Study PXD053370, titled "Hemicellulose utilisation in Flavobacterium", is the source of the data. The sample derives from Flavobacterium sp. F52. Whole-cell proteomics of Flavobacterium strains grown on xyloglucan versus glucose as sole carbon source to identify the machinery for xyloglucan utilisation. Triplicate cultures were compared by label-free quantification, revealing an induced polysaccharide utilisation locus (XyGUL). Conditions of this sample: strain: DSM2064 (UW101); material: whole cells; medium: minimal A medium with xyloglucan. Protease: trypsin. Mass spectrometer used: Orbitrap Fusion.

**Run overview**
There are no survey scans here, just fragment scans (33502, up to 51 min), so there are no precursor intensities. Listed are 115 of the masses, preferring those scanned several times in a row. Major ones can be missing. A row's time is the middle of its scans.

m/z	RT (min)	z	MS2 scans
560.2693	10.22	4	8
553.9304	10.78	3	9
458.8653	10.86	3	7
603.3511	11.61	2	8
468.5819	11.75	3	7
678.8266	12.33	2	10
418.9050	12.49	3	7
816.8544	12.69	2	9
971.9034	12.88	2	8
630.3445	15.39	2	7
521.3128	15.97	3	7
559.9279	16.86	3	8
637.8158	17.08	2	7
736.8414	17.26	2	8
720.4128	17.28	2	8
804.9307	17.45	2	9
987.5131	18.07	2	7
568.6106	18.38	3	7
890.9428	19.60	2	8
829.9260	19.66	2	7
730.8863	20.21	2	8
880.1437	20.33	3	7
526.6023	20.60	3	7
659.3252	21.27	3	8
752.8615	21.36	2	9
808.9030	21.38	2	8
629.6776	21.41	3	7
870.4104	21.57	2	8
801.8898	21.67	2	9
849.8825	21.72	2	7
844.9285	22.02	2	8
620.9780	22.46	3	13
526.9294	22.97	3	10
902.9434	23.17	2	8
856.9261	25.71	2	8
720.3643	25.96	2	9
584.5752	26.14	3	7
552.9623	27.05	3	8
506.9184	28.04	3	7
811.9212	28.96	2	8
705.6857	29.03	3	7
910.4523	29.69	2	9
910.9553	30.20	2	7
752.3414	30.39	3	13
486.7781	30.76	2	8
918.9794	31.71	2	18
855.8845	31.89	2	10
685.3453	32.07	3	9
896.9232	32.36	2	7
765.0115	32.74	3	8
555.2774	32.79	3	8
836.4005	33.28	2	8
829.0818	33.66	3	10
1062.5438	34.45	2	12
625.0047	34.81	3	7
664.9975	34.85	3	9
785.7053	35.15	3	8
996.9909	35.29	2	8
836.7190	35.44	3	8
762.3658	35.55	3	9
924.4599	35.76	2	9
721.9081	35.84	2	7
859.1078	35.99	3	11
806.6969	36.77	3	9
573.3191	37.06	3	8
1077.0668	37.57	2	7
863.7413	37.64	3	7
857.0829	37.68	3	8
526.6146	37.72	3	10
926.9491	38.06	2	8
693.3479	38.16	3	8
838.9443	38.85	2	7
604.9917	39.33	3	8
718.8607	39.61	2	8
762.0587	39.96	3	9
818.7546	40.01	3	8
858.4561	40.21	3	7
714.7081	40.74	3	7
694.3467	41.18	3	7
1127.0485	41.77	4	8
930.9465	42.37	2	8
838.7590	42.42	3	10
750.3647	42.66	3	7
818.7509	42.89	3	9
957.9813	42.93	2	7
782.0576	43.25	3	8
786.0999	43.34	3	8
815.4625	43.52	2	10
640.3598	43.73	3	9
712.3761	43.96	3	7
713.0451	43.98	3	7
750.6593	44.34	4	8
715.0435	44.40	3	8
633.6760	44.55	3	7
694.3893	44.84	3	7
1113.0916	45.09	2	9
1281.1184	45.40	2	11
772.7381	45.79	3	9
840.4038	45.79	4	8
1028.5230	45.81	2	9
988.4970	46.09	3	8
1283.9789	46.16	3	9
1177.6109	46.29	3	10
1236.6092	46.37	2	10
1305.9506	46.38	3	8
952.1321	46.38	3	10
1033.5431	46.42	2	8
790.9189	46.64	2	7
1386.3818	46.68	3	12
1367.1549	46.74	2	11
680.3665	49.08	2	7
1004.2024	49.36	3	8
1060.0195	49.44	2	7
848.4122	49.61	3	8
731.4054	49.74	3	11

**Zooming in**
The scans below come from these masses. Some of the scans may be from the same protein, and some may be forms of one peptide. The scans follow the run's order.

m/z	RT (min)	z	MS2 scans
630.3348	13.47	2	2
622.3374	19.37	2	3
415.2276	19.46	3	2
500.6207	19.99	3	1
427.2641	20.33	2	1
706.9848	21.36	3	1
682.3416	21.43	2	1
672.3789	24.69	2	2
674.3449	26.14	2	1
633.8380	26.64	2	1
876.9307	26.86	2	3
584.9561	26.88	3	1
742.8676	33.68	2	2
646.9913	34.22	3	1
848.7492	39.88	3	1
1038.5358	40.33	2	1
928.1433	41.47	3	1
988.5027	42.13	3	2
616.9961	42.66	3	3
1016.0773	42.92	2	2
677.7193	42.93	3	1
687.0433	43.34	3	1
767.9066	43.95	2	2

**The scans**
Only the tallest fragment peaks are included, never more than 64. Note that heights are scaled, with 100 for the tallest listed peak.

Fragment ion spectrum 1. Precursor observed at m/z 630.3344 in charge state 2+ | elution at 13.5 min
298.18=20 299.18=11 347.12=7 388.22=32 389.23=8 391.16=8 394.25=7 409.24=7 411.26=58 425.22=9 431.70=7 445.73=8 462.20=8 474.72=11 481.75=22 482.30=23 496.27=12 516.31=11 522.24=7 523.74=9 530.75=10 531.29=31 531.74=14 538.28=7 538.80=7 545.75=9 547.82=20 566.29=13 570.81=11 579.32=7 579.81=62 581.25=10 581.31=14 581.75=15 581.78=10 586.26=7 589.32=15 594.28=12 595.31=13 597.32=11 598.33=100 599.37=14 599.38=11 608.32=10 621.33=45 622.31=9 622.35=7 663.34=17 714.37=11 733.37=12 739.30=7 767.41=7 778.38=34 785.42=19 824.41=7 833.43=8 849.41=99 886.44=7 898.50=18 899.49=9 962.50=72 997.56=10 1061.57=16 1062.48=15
Proposed peptide: TPVLADM(ox)KPSGK, probability 99%
Source protein: Dihydroxy-acid dehydratase (ilvD, A0AAC9D341, Flavobacterium anhuiense)
Peak assignments: b3+ 298.18, y4+ 388.22, int DM(ox)K 391.16, b4+ 411.26, int ADM(ox)K 462.20, y9++ 481.75, b5+ 482.30, int PVLAD 496.27, y5+ 516.31, y10++ 531.29, y11-CH4SO++ 547.82, y11-H2O++ 570.81, b6-H2O+ 579.32, y11++ 579.81, b6+ 597.32, precursor-CH4SO++ 598.33, precursor-H2O++ 621.33, y6+ 663.34, y7-CH4SO+ 714.37, y7+ 778.38, y8+ 849.41, y9-CH4SO+ 898.50, y9+ 962.50, y10-CH4SO+ 997.56, y10+ 1061.57

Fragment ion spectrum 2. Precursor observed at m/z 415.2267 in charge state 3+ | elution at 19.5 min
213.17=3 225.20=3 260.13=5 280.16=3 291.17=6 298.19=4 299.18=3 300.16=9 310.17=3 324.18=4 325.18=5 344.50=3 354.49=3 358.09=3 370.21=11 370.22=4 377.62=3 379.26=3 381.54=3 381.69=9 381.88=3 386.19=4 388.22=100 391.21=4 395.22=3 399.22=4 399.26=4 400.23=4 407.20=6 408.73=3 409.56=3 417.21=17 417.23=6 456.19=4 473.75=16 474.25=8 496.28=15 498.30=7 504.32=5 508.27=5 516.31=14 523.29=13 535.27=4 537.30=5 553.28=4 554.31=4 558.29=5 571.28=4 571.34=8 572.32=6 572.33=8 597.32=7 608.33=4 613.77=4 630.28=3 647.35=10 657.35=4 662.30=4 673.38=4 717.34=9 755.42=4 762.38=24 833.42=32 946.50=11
Relative to scan 1, the neutral mass is about 16.00 Da lighter. Shared peaks include that scan's b6+, y4+ and y5+. Shifted by that mass, divided by the ion's charge: scan 1's y6+ to 647.35, y7+ to 762.38, y8+ to 833.42, y9+ to 946.50, y9++ to 473.75.
Proposed peptide: TPVLADMKPSGK, probability 99%
Source protein: Dihydroxy-acid dehydratase (ilvD, A0AAC9D341, Flavobacterium anhuiense)
Peak assignments: y3+ 291.17, int LAD 300.16, y6++ 324.18, y4-H2O+ 370.21, y11+++ 381.54, y7++ 381.69, y4+ 388.22, int VLAD 399.22, precursor-NH3+++ 409.56, y8++ 417.21, y9++ 473.75, int PVLAD 496.28, y5-H2O+ 498.30, y5+ 516.31, y10++ 523.29, b6+ 597.32, y6+ 647.35, y7+ 762.38, y8+ 833.42, y9+ 946.50

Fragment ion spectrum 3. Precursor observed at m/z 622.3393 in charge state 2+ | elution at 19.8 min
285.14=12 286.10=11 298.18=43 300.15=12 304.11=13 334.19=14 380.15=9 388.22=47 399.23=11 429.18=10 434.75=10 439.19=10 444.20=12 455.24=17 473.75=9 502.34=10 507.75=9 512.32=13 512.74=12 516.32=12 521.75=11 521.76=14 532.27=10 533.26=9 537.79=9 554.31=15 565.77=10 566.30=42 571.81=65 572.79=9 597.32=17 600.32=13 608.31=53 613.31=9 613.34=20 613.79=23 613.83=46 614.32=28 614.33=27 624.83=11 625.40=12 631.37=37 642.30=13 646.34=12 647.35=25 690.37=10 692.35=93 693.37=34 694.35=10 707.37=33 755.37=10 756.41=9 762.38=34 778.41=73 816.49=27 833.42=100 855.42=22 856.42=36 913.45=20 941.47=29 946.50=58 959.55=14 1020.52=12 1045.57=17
The same neutral mass as scan 2, at another charge and at about the same time. Shared peaks include that scan's b6+, y4+, y5+, y6+, y7+, y8+, y9+ and y9++.
Proposed peptide: TPVLADMKPSGK, probability 99%
Source protein: Dihydroxy-acid dehydratase (ilvD, A0AAC9D341, Flavobacterium anhuiense)
Peak assignments: b3+ 298.18, int LAD 300.15, y4+ 388.22, y9++ 473.75, y5+ 516.32, y11++ 571.81, b6+ 597.32, y6+ 647.35, y7+ 762.38, y8+ 833.42, y9+ 946.50, y10+ 1045.57

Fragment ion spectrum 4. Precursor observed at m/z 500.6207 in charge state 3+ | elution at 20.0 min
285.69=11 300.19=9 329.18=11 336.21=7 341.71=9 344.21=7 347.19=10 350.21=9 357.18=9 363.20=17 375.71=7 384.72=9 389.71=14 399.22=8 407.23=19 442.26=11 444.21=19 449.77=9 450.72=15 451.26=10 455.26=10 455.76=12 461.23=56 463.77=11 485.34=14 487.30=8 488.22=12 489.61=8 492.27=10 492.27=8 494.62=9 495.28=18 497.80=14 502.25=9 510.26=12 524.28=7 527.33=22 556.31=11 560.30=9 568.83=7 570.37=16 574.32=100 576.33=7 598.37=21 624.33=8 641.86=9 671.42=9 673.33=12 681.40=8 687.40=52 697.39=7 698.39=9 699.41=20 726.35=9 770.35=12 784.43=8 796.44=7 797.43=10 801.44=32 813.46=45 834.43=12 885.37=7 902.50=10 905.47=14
Proposed peptide: RKLEATNLLNEAK, probability 99%
Source protein: 50S ribosomal protein L34 (BB050_02404, A0A1G5JH80, Flavobacterium anhuiense)
Peak assignments: y3-H2O+ 329.18, y6++ 344.21, y3+ 347.19, b6++ 350.21, int LNE 357.18, b7++ 407.23, y4-NH3+ 444.21, b8-NH3++ 455.26, y4+ 461.23, b8++ 463.77, precursor-H2O+++ 494.62, b4+ 527.33, y5-H2O+ 556.31, a5+ 570.37, y5+ 574.32, b5+ 598.37, b11++ 641.86, a6+ 671.42, b6-H2O+ 681.40, y6+ 687.40, b6+ 699.41, y7-NH3+ 784.43, b7-NH3+ 796.44, y7+ 801.44, b7+ 813.46, y8+ 902.50

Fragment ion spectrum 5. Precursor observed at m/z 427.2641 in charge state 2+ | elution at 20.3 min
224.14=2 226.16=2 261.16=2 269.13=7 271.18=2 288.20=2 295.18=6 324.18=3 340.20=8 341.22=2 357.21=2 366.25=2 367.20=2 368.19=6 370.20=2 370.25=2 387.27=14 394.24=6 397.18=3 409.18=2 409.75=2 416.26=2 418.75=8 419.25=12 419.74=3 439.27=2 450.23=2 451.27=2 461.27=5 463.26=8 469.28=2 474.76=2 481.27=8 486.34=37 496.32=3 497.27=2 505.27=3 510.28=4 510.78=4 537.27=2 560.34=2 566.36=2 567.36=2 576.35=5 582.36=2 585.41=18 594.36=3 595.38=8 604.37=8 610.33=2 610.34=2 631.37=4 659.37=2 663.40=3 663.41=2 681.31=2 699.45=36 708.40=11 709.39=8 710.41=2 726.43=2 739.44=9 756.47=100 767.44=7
Proposed peptide: PGNVVVIR, probability 99%
Source protein: Dihydroxy-acid dehydratase (ilvD, A0AAC9D341, Flavobacterium anhuiense)
Peak assignments: b3+ 269.13, y2-NH3+ 271.18, y2+ 288.20, b4+ 368.19, y3-NH3+ 370.25, y3+ 387.27, precursor-NH3++ 418.75, b5-NH3+ 450.23, y4+ 486.34, y5+ 585.41, y6+ 699.45, y7-NH3+ 739.44, y7+ 756.47

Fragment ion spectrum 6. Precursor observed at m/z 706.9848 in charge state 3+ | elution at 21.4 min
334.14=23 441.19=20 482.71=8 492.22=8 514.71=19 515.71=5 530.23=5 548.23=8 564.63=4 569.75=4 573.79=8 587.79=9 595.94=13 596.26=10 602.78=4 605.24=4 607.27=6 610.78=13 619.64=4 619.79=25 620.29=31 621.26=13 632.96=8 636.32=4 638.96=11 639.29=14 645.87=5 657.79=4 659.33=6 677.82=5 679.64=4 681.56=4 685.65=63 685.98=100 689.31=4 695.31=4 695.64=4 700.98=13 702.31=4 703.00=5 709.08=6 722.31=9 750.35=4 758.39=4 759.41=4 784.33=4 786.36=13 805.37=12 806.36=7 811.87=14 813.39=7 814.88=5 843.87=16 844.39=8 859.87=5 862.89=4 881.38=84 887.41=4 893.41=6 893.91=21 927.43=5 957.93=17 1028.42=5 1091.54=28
Proposed peptide: GFEVDKETGKM(ox)PYEAMDR, probability 99%
Peak assignments: b3+ 334.14, y7++ 441.19, y8-CH4SO++ 482.71, y4+ 492.22, y8++ 514.71, b5-H2O+ 530.23, b5+ 548.23, y9-H2O++ 569.75, y15+++ 595.94, y10++ 607.27, b11-H2O++ 610.78, b11++ 619.79, b11++ isotope 620.29, y5+ 621.26, y16+++ 638.96, y16+++ isotope 639.29, y11++ 657.79, precursor-CH4SO+++ 685.65, precursor-CH4SO+++ isotope 685.98, precursor-H2O+++ 700.98, y12++ 722.31, y6+ 784.33, y13++ 786.36, b7+ 805.37, y14-CH4SO++ 811.87, y14++ 843.87, y7+ 881.38, y15++ 893.41, y16++ 957.93, y8+ 1028.42, b10+ 1091.54

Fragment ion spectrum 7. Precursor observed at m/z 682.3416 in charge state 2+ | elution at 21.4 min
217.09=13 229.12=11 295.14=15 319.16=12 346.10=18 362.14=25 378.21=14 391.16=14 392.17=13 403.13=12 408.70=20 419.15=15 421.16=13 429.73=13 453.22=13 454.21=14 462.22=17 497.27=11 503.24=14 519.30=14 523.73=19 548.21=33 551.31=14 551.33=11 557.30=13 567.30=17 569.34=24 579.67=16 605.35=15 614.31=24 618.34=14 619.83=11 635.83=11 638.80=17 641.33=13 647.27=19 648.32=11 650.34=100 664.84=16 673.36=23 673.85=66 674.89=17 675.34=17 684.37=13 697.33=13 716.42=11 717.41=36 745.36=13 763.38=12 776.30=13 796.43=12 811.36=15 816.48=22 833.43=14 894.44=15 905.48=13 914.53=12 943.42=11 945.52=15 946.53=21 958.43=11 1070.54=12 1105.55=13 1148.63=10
Proposed peptide: M(ox)DGVEVLEEAKK, probability 90%
Peak assignments: a4+ 391.16, b4+ 419.15, y10++ 551.31, b6+ 647.27, precursor-CH4SO++ 650.34, y6+ 717.41, y7+ 816.48, y8+ 945.52

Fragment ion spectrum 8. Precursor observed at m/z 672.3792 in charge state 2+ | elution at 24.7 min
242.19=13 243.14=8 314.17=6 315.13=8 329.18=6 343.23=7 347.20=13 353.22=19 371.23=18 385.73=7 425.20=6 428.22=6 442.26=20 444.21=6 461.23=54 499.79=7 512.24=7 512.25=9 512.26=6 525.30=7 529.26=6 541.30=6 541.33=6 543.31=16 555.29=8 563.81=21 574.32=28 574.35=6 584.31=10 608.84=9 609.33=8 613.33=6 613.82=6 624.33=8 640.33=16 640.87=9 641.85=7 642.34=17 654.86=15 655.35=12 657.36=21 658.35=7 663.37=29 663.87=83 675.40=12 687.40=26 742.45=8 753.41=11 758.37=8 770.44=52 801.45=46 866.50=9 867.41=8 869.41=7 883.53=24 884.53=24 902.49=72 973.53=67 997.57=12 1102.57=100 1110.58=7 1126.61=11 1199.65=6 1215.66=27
Compared with scan 4, this peptide measures about 156.10 Da lighter. Shared peaks include that scan's y3+, y4+, y5+, y6+, y7+ and y8+. Moved by the same mass, divided by the ion's charge: that scan's b4+ to 371.23 (b3+ here), b5+ to 442.26 (b4+ here), b6+ to 543.31 (b5+ here), b7+ to 657.36 (b6+ here), b7++ to 329.18 (b6++ here).
Proposed peptide: KLEATNLLNEAK, probability 99%
Source protein: 50S ribosomal protein L34 (BB050_02404, A0A1G5JH80, Flavobacterium anhuiense)
Peak assignments: b2+ 242.19, int LEA 314.17, int NEA 315.13, b6++ 329.18, y3+ 347.20, b3-H2O+ 353.22, b3+ 371.23, int LNEA 428.22, b4+ 442.26, y4-NH3+ 444.21, y4+ 461.23, b5-H2O+ 525.30, b5+ 543.31, b10-NH3++ 555.29, b10++ 563.81, y5+ 574.32, b6-NH3+ 640.33, b6+ 657.36, precursor-H2O++ 663.37, precursor-NH3++ 663.87, y6+ 687.40, a7+ 742.45, b7-NH3+ 753.41, b7+ 770.44, y7+ 801.45, b8-NH3+ 866.50, b8+ 883.53, b8+ isotope 884.53, y8+ 902.49, y9+ 973.53, b9+ 997.57, y10+ 1102.57, b10+ 1126.61, y11+ 1215.66

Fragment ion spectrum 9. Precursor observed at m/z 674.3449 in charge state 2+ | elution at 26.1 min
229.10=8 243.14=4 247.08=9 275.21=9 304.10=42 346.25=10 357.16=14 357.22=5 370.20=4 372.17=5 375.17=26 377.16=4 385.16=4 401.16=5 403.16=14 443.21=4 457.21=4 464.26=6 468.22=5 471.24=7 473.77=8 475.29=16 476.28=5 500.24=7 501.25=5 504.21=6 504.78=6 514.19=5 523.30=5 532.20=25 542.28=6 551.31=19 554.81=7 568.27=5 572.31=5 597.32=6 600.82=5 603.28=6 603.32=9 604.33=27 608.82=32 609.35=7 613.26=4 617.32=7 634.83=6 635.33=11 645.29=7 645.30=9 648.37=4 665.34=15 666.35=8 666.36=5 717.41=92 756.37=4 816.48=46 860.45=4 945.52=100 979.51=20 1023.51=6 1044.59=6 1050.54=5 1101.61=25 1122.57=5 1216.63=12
Compared with scan 7, this peptide measures about 15.99 Da lighter. Shared peaks include scan 7's y6+, y7+, y8+ and y10++. Shifted by that mass: scan 7's b4+ to 403.16.
Proposed peptide: MDGVEVLEEAKK, probability 99%
Peak assignments: b2+ 247.08, y2+ 275.21, b3+ 304.10, y3+ 346.25, int LEE 372.17, a4+ 375.17, b4-H2O+ 385.16, int DGVE 401.16, b4+ 403.16, y8-H2O++ 464.26, y4+ 475.29, a5+ 504.21, b5-H2O+ 514.19, b5+ 532.20, y10++ 551.31, y5+ 604.33, y11++ 608.82, b6-H2O+ 613.26, precursor-H2O++ 665.34, y6+ 717.41, y7+ 816.48, y8+ 945.52, y9+ 1044.59, y10+ 1101.61, y11+ 1216.63

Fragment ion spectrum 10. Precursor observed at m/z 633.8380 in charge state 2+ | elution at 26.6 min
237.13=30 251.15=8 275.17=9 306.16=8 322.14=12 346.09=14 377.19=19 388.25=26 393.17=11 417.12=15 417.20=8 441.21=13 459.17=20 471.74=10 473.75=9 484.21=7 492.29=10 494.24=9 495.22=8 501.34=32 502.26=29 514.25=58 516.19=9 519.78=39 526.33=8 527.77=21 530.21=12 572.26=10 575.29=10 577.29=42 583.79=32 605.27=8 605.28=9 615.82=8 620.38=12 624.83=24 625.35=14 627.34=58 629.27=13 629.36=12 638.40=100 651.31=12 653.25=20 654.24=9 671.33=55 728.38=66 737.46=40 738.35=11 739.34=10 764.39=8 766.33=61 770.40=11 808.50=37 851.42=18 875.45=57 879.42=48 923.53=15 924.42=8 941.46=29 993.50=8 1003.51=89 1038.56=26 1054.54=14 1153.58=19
Proposed peptide: LDDDAVHLLQK, probability 99%
Peak assignments: y2+ 275.17, int DDD 346.09, y3+ 388.25, int DDDA 417.12, b4+ 459.17, int HLLQ 492.29, y4+ 501.34, y9++ 519.78, b5+ 530.21, y10++ 577.29, precursor-H2O++ 624.83, b6+ 629.27, y5+ 638.40, y6+ 737.46, b7+ 766.33, y7+ 808.50, a8+ 851.42, b8+ 879.42, y8+ 923.53, y9+ 1038.56, y10+ 1153.58
Likely interfering peptide: TYGAFTIHAMR/2 at m/z 634.31, with y2+ 306.16, b3+ 322.14, y3+ 377.19, b4+ 393.17, y4+ 514.25, y5+ 627.34, y7+ 875.45, y9+ 1003.51

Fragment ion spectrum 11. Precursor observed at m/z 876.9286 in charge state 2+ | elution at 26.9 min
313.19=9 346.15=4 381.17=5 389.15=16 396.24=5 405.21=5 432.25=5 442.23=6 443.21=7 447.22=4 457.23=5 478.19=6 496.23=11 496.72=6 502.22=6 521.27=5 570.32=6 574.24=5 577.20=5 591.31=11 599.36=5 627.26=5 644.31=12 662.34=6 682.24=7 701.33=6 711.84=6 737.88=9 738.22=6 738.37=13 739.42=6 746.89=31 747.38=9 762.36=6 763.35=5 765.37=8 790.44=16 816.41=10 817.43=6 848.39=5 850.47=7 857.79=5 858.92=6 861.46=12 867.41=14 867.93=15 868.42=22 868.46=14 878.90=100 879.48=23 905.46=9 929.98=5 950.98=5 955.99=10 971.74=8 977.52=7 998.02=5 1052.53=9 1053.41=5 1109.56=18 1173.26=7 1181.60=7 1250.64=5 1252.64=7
Proposed peptide: MEQLAAGFDKTESGLR, probability 99%
Source protein: Peptidyl-prolyl cis-trans isomerase (NU08_2411, A0A444VY28, Flavobacterium anhuiense)
Peak assignments: b3+ 389.15, y4+ 432.25, int EQLA 442.23, b6+ 644.31, y6+ 662.34, b7+ 701.33, y14-H2O++ 737.88, y14-NH3++ 738.37, y14++ 746.89, y7+ 790.44, b8+ 848.39, precursor-H2O++ 867.93, precursor-NH3++ 868.42, y8+ 905.46, y9+ 1052.53, y10+ 1109.56

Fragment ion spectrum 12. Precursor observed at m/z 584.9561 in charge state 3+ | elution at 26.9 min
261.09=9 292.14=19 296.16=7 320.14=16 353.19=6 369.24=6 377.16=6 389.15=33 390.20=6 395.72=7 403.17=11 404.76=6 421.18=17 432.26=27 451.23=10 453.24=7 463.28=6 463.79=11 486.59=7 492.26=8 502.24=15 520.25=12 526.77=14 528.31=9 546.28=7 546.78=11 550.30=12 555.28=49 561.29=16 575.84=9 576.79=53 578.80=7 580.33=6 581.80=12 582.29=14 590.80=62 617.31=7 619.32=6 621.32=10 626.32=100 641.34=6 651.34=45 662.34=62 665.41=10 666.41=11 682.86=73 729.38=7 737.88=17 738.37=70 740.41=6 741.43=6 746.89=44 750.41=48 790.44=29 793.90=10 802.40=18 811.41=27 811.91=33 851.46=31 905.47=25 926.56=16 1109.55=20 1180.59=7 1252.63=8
Same neutral mass as scan 11, in a different charge state and at about the same time. Recurring here: scan 11's b3+, y4+, y6+, y7+, y8+, y10+ and y14++.
Proposed peptide: MEQLAAGFDKTESGLR, probability 99%
Source protein: Peptidyl-prolyl cis-trans isomerase (NU08_2411, A0A444VY28, Flavobacterium anhuiense)
Peak assignments: b2+ 261.09, b3+ 389.15, y7++ 395.72, y4+ 432.26, y8++ 453.24, y9++ 526.77, y10-H2O++ 546.28, y10++ 555.28, y5+ 561.29, y11-H2O++ 581.80, y11-NH3++ 582.29, y11++ 590.80, y12-H2O++ 617.31, y12++ 626.32, y6+ 662.34, y13++ 682.86, y14-H2O++ 737.88, y14-NH3++ 738.37, y14++ 746.89, y7+ 790.44, y15-H2O++ 802.40, y15++ 811.41, y15++ isotope 811.91, y8+ 905.47, y10+ 1109.55, y11+ 1180.59

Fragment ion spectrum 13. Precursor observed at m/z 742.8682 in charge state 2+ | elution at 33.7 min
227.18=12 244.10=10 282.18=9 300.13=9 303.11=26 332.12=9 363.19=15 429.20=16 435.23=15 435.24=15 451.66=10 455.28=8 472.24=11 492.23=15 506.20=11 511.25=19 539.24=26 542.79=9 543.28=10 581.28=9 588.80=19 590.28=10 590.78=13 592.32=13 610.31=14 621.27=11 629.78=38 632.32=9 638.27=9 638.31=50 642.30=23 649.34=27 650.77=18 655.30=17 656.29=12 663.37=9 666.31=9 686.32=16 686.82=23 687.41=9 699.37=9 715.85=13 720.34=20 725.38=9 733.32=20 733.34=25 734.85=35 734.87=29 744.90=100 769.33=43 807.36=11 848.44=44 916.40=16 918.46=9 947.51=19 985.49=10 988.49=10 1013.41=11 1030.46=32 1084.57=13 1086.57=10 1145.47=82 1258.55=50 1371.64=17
Proposed peptide: ILIDNFNYEDTK, probability 99%
Source protein: Probable nicotinate-nucleotide pyrophosphorylase [carboxylating] (NU08_4442, A0A444VSC5, Flavobacterium anhuiense)
Peak assignments: b2+ 227.18, y3+ 363.19, b4+ 455.28, y4+ 492.23, y10-NH3++ 621.27, y10++ 629.78, y5-NH3+ 638.27, y5+ 655.30, y11++ 686.32, y11++ isotope 686.82, b6-NH3+ 699.37, y6+ 769.33, y7+ 916.40, y8-NH3+ 1013.41, y8+ 1030.46, y9+ 1145.47, y10+ 1258.55, y11+ 1371.64
Likely interfering peptide: GMNVHVWLNPYR/2 at m/z 743.37, with b3+ 303.11, b5+ 539.24, b6+ 638.31, y6+ 848.44, y7+ 947.51, y8+ 1084.57

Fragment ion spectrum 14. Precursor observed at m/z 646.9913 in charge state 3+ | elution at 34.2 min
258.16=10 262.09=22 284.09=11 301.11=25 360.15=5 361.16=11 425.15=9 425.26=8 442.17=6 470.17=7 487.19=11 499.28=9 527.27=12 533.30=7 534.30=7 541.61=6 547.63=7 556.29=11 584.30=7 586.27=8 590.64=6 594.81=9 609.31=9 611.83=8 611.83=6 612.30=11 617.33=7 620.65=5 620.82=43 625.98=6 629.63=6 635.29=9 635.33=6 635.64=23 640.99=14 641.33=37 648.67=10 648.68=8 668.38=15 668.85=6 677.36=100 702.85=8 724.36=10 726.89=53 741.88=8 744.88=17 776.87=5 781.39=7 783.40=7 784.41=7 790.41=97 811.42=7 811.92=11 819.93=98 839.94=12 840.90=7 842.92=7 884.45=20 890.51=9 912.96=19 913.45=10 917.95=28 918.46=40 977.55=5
Proposed peptide: NGEWVLENLTDKDHIR, probability 99%
Source protein: Glycosyl transferase family 2 (SAMN02927916_3530, A0ABY0M3H4, Flavobacterium anhuiense)
Peak assignments: b3-NH3+ 284.09, b3+ 301.11, y3+ 425.26, b4-NH3+ 470.17, b4+ 487.19, y8++ 499.28, y9++ 556.29, b5+ 586.27, y10-NH3++ 612.30, y10++ 620.82, precursor-H2O+++ 640.99, precursor-NH3+++ 641.33, y5+ 668.38, y11-NH3++ 668.85, y11++ 677.36, y12++ 726.89, y6+ 783.40, y13-NH3++ 811.42, y13-NH3++ isotope 811.92, y13++ 819.93, y7+ 884.45, y15++ 912.96

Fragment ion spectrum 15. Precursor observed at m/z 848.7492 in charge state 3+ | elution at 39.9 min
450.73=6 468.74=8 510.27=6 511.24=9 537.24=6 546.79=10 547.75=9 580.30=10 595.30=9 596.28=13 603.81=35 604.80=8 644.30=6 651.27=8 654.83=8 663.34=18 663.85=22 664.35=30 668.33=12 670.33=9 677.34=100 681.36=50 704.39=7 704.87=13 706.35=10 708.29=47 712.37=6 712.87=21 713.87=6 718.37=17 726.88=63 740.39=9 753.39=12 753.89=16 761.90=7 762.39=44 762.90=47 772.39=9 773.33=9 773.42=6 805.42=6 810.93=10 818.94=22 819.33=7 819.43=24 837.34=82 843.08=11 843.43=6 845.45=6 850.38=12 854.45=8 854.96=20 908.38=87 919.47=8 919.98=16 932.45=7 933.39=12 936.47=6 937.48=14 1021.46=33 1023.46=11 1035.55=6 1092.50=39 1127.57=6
Proposed peptide: LTHDLTPGTVGNFVALAEGNM(ox)ENK, probability 99%
Source protein: Peptidyl-prolyl cis-trans isomerase (NU08_2411, A0A444VY28, Flavobacterium anhuiense)
Peak assignments: b9++ 468.74, y9++ 511.24, y4+ 537.24, b11++ 546.79, b5+ 580.30, b12-NH3++ 595.30, y11++ 596.28, b12++ 603.81, y6-CH4SO+ 644.30, y5+ 651.27, b6-H2O+ 663.34, b13-H2O++ 668.33, b13++ 677.34, b6+ 681.36, y6+ 708.29, b14-NH3++ 718.37, b14++ 726.88, b15-H2O++ 753.39, b15-NH3++ 753.89, b15++ 762.39, b15++ isotope 762.90, b16++ 818.94, y7-H2O+ 819.33, y7+ 837.34, precursor-NH3+++ 843.08, b17-H2O++ 845.45, b17++ 854.45, y8+ 908.38, y18++ 932.45, b9+ 936.47, y9+ 1021.46, b10+ 1035.55, y10+ 1092.50, y11-CH4SO+ 1127.57

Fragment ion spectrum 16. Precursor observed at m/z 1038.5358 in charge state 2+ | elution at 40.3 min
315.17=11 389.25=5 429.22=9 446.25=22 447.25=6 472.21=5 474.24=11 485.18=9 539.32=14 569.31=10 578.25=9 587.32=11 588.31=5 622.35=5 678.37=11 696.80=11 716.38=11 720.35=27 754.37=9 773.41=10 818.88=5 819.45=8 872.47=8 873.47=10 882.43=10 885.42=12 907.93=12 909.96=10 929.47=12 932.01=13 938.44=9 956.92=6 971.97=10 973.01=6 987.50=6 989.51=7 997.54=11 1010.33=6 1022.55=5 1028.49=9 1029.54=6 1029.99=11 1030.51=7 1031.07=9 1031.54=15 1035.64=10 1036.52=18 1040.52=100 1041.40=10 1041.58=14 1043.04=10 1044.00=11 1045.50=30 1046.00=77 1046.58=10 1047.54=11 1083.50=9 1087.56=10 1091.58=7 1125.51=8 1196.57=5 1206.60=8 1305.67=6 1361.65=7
Proposed peptide: MATGILQGVDTGVISEDTLR, probability 90%
Peak assignments: y3+ 389.25, b5+ 474.24, b6-H2O+ 569.31, b6+ 587.32, y6+ 720.35, y19++ 973.01, y9+ 989.51, precursor-H2O++ 1029.54, b11+ 1087.56

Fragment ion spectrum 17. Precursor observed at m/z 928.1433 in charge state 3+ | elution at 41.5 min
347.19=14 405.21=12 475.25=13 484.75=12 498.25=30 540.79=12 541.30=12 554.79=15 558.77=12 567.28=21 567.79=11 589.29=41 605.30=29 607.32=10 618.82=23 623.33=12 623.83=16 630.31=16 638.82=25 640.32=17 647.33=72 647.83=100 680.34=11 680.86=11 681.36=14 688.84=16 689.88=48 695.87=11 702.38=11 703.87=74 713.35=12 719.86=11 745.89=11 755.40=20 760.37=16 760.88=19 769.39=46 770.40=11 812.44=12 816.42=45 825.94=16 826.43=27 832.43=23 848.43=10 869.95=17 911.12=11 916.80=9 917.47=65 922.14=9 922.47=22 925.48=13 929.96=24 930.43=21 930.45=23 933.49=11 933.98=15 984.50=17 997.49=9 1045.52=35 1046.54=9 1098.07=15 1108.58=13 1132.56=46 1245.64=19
Proposed peptide: KQQGYLNYLQGIMLSQTNINQAEK, probability 99%
Source protein: 50S ribosomal protein L34 (BB050_02404, A0A1G5JH80, Flavobacterium anhuiense)
Peak assignments: y3+ 347.19, y4+ 475.25, b8++ 498.25, b9++ 554.79, y5+ 589.29, b5+ 605.30, b10++ 618.82, y11++ 623.33, y11++ isotope 623.83, b11-NH3++ 638.82, b11++ 647.33, b11++ isotope 647.83, y12-NH3++ 680.34, y12++ 688.84, y6+ 702.38, b12++ 703.87, b13-NH3++ 760.88, b13++ 769.39, y7+ 816.42, b14++ 825.94, b14++ isotope 826.43, b7+ 832.43, y8+ 917.47, precursor-H2O+++ 922.14, precursor-NH3+++ 922.47, b16++ 933.49, y9+ 1045.52, b9+ 1108.58, y10+ 1132.56, y11+ 1245.64

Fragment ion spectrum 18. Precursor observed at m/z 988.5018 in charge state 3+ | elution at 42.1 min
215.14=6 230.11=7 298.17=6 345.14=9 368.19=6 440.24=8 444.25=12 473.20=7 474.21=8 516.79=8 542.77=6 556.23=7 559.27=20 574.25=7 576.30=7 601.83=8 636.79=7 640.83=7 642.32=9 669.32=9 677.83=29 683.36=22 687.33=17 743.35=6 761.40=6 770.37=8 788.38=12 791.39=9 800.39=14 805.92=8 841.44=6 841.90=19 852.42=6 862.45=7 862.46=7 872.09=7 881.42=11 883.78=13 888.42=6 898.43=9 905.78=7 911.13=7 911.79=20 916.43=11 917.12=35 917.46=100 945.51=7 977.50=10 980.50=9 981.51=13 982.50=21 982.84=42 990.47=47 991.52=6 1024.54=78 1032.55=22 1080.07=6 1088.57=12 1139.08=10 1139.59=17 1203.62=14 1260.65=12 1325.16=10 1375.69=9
Proposed peptide: TITQDQTQPAAQAMLYGIGLTEEDLKK, probability 90%
Source protein: Dihydroxy-acid dehydratase (ilvD, A0AAC9D341, Flavobacterium anhuiense)
Peak assignments: b2+ 215.14, int TQ 230.11, b3-H2O+ 298.17, int TQD 345.14, int QPAA 368.19, b4+ 444.25, int TQDQ 473.20, y9++ 516.79, b5+ 559.27, y11++ 601.83, b6-H2O+ 669.32, y12++ 683.36, b6+ 687.33, y6+ 761.40, b7-H2O+ 770.37, b7+ 788.38, y7+ 862.45, b8-H2O+ 898.43, b8+ 916.43, y25+++ 917.12, y25+++ isotope 917.46, precursor-H2O+++ 982.50, precursor-NH3+++ 982.84, y19++ 1024.54, y9+ 1032.55, y20-NH3++ 1080.07, y20++ 1088.57, y21++ 1139.08, y21++ isotope 1139.59, y23++ 1260.65

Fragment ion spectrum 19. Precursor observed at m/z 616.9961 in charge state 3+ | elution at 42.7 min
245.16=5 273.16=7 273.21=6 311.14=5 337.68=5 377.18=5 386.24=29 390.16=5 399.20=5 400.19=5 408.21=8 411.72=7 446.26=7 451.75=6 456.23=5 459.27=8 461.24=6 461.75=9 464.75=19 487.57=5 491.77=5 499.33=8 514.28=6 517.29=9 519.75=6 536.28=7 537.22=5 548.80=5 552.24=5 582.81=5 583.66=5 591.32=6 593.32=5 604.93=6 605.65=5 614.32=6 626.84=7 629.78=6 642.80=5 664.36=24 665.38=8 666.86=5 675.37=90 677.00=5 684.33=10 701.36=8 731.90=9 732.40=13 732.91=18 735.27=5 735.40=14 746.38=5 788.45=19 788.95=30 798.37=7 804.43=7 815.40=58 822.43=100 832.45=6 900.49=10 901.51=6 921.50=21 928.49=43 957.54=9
Proposed peptide: WKGESLNIVSAFEALGK, probability 90%
Source protein: Dihydroxy-acid dehydratase (ilvD, A0AAC9D341, Flavobacterium anhuiense)
Peak assignments: b7-H2O++ 399.20, b7++ 408.21, y8++ 411.72, b8-NH3++ 456.23, int FEAL 461.24, b8++ 464.75, b9++ 514.28, y5+ 517.29, b10-H2O++ 548.80, b11++ 593.32, y6+ 664.36, b12++ 666.86, b6-NH3+ 684.33, b6+ 701.36, y7+ 735.40, b7-NH3+ 798.37, y8-H2O+ 804.43, b7+ 815.40, y8+ 822.43, a8+ 900.49, y9+ 921.50, b8+ 928.49

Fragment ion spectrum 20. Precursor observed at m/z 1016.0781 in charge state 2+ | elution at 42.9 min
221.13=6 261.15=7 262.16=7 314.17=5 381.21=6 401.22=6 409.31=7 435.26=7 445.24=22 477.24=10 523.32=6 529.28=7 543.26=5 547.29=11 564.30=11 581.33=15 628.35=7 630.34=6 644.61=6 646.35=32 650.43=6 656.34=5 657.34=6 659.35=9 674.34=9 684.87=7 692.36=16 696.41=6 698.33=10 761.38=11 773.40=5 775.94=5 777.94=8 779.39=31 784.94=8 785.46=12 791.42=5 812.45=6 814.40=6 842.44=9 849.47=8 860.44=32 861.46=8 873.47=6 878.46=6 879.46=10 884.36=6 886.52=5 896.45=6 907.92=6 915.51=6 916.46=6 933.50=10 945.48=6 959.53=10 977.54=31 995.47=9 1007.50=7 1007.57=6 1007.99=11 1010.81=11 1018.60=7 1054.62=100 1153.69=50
Proposed peptide: TFTITQSVVPVLVNATVNK, probability 90%
Peak assignments: a2+ 221.13, y2+ 261.15, int PVLVN 523.32, b5+ 564.30, y6+ 646.35, b6+ 692.36, b7-H2O+ 761.38, y15-H2O++ 775.94, b7+ 779.39, b8-H2O+ 860.44, b8+ 878.46, b9+ 977.54, precursor-NH3++ 1007.57, y10+ 1054.62, y11+ 1153.69

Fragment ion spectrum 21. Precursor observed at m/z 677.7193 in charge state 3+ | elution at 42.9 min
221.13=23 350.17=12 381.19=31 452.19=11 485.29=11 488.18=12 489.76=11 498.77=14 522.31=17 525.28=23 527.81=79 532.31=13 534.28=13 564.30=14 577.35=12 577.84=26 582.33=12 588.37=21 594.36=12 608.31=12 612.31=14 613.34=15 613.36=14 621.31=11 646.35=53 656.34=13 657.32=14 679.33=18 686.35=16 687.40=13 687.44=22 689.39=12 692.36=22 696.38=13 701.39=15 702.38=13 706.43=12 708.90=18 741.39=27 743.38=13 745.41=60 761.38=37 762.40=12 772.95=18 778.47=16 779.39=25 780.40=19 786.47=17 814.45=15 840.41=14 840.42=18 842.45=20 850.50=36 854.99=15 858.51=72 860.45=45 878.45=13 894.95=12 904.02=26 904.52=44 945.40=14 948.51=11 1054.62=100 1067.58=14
The same neutral mass as scan 20, at another charge and at about the same time. The peaks in common include that scan's b5+, b6+, b7+, b8+, y6+ and y10+.
Proposed peptide: TFTITQSVVPVLVNATVNK, probability 99%
Peak assignments: a2+ 221.13, b3+ 350.17, y10++ 527.81, y5+ 532.31, b5+ 564.30, y11++ 577.35, int PVLVNA 594.36, y6+ 646.35, b6+ 692.36, y7+ 745.41, b7-H2O+ 761.38, b7+ 779.39, y8+ 858.51, b8-H2O+ 860.45, b8+ 878.45, y10+ 1054.62

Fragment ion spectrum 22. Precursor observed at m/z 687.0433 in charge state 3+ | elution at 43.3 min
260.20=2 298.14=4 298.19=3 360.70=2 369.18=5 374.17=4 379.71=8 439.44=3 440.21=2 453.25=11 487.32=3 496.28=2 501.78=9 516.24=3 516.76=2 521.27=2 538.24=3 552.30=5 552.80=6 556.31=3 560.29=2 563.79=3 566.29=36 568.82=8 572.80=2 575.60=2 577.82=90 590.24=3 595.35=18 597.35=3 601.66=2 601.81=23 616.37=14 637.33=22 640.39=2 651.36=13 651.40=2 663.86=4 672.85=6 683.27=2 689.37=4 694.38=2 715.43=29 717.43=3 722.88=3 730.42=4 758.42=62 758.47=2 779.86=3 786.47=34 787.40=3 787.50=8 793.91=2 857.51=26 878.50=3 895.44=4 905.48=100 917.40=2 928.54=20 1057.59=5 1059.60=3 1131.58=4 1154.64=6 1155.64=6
Proposed peptide: RPIEVYFPEAAAVENLLK, probability 99%
Peak assignments: y2+ 260.20, int PEA 298.14, int FPE 374.17, b6++ 379.71, int PEAAA 440.21, b7++ 453.25, y4+ 487.32, b4+ 496.28, b9++ 566.29, y11-H2O++ 568.82, y11++ 577.82, b5+ 595.35, b10++ 601.81, y5+ 616.37, b11++ 637.33, y12++ 651.36, b12++ 672.85, y6+ 715.43, a6+ 730.42, b6+ 758.42, y7+ 786.47, y8+ 857.51, b7+ 905.48, y9+ 928.54, y10+ 1057.59, b9+ 1131.58, y11+ 1154.64, y11+ isotope 1155.64

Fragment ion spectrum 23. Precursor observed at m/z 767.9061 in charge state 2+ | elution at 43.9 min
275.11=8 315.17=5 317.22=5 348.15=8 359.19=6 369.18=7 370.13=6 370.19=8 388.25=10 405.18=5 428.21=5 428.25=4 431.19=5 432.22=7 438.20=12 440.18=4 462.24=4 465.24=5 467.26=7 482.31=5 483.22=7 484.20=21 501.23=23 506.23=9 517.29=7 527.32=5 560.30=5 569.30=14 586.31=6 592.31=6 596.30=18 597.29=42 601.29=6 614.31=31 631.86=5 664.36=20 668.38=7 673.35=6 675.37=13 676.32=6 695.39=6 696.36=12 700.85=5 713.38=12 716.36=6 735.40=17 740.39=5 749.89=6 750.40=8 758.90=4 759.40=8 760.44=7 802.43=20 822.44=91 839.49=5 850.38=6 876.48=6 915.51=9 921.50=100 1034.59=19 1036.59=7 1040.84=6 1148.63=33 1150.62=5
Compared with scan 19, this peptide measures about 314.17 Da lighter. Recurring here: scan 19's y5+, y6+, y7+, y8+ and y9+. Shifted by that mass: scan 19's b7+ to 501.23 (b5+ here), b8+ to 614.31 (b6+ here).
Proposed peptide: GESLNIVSAFEALGK, probability 99%
Source protein: Dihydroxy-acid dehydratase (ilvD, A0AAC9D341, Flavobacterium anhuiense)
Peak assignments: y3+ 317.22, int AFE 348.15, b4-H2O+ 369.18, y4+ 388.25, int SLNI 428.25, b5-H2O+ 483.22, b5-NH3+ 484.20, b5+ 501.23, y5+ 517.29, b6-H2O+ 596.30, b6-NH3+ 597.29, b6+ 614.31, y6+ 664.36, b7-NH3+ 696.36, b7+ 713.38, y7+ 735.40, precursor-H2O++ 758.90, precursor-NH3++ 759.40, y8+ 822.44, y9+ 921.50, y10+ 1034.59, y11+ 1148.63

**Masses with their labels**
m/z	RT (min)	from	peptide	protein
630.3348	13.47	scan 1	TPVLADM(ox)KPSGK	ilvD
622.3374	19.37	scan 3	TPVLADMKPSGK	ilvD
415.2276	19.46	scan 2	TPVLADMKPSGK	ilvD
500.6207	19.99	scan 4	RKLEATNLLNEAK	50S ribosomal protein L34 (A0A1G5JH80)
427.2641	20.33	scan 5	PGNVVVIR	ilvD
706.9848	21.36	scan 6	GFEVDKETGKM(ox)PYEAMDR	-
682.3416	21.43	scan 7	M(ox)DGVEVLEEAKK	-
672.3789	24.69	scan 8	KLEATNLLNEAK	50S ribosomal protein L34 (A0A1G5JH80)
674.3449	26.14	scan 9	MDGVEVLEEAKK	-
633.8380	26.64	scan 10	LDDDAVHLLQK	-
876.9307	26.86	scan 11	MEQLAAGFDKTESGLR	Peptidyl-prolyl cis-trans isomerase (A0A444VY28)
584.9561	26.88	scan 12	MEQLAAGFDKTESGLR	Peptidyl-prolyl cis-trans isomerase (A0A444VY28)
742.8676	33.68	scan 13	ILIDNFNYEDTK	Probable nicotinate-nucleotide pyrophosphorylase [carboxylating] (A0A444VSC5)
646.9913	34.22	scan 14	NGEWVLENLTDKDHIR	Glycosyl transferase family 2 (A0ABY0M3H4)
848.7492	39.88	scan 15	LTHDLTPGTVGNFVALAEGNM(ox)ENK	Peptidyl-prolyl cis-trans isomerase (A0A444VY28)
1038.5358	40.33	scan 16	MATGILQGVDTGVISEDTLR	-
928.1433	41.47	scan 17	KQQGYLNYLQGIMLSQTNINQAEK	50S ribosomal protein L34 (A0A1G5JH80)
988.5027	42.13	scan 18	TITQDQTQPAAQAMLYGIGLTEEDLKK	ilvD
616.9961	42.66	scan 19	WKGESLNIVSAFEALGK	ilvD
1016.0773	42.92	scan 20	TFTITQSVVPVLVNATVNK	-
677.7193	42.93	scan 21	TFTITQSVVPVLVNATVNK	-
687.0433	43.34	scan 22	RPIEVYFPEAAAVENLLK	-
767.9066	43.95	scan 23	GESLNIVSAFEALGK	ilvD

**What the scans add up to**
- Scans 1, 2, 3, 5, 18, 19 and 23: 5 peptides of Dihydroxy-acid dehydratase (ilvD, A0AAC9D341, Flavobacterium anhuiense). These scans cover residues 9-35, 154-170, 301-312 and 427-434 of its 557 residues.
- Scans 4, 8 and 17: 3 peptides of 50S ribosomal protein L34 (BB050_02404, A0A1G5JH80, Flavobacterium anhuiense). These scans cover residues 82-105 and 137-149 of its 171 residues.
- Scans 11, 12 and 15: 2 peptides of Peptidyl-prolyl cis-trans isomerase (NU08_2411, A0A444VY28, Flavobacterium anhuiense). These scans cover residues 20-43 and 192-207 of its 310 residues.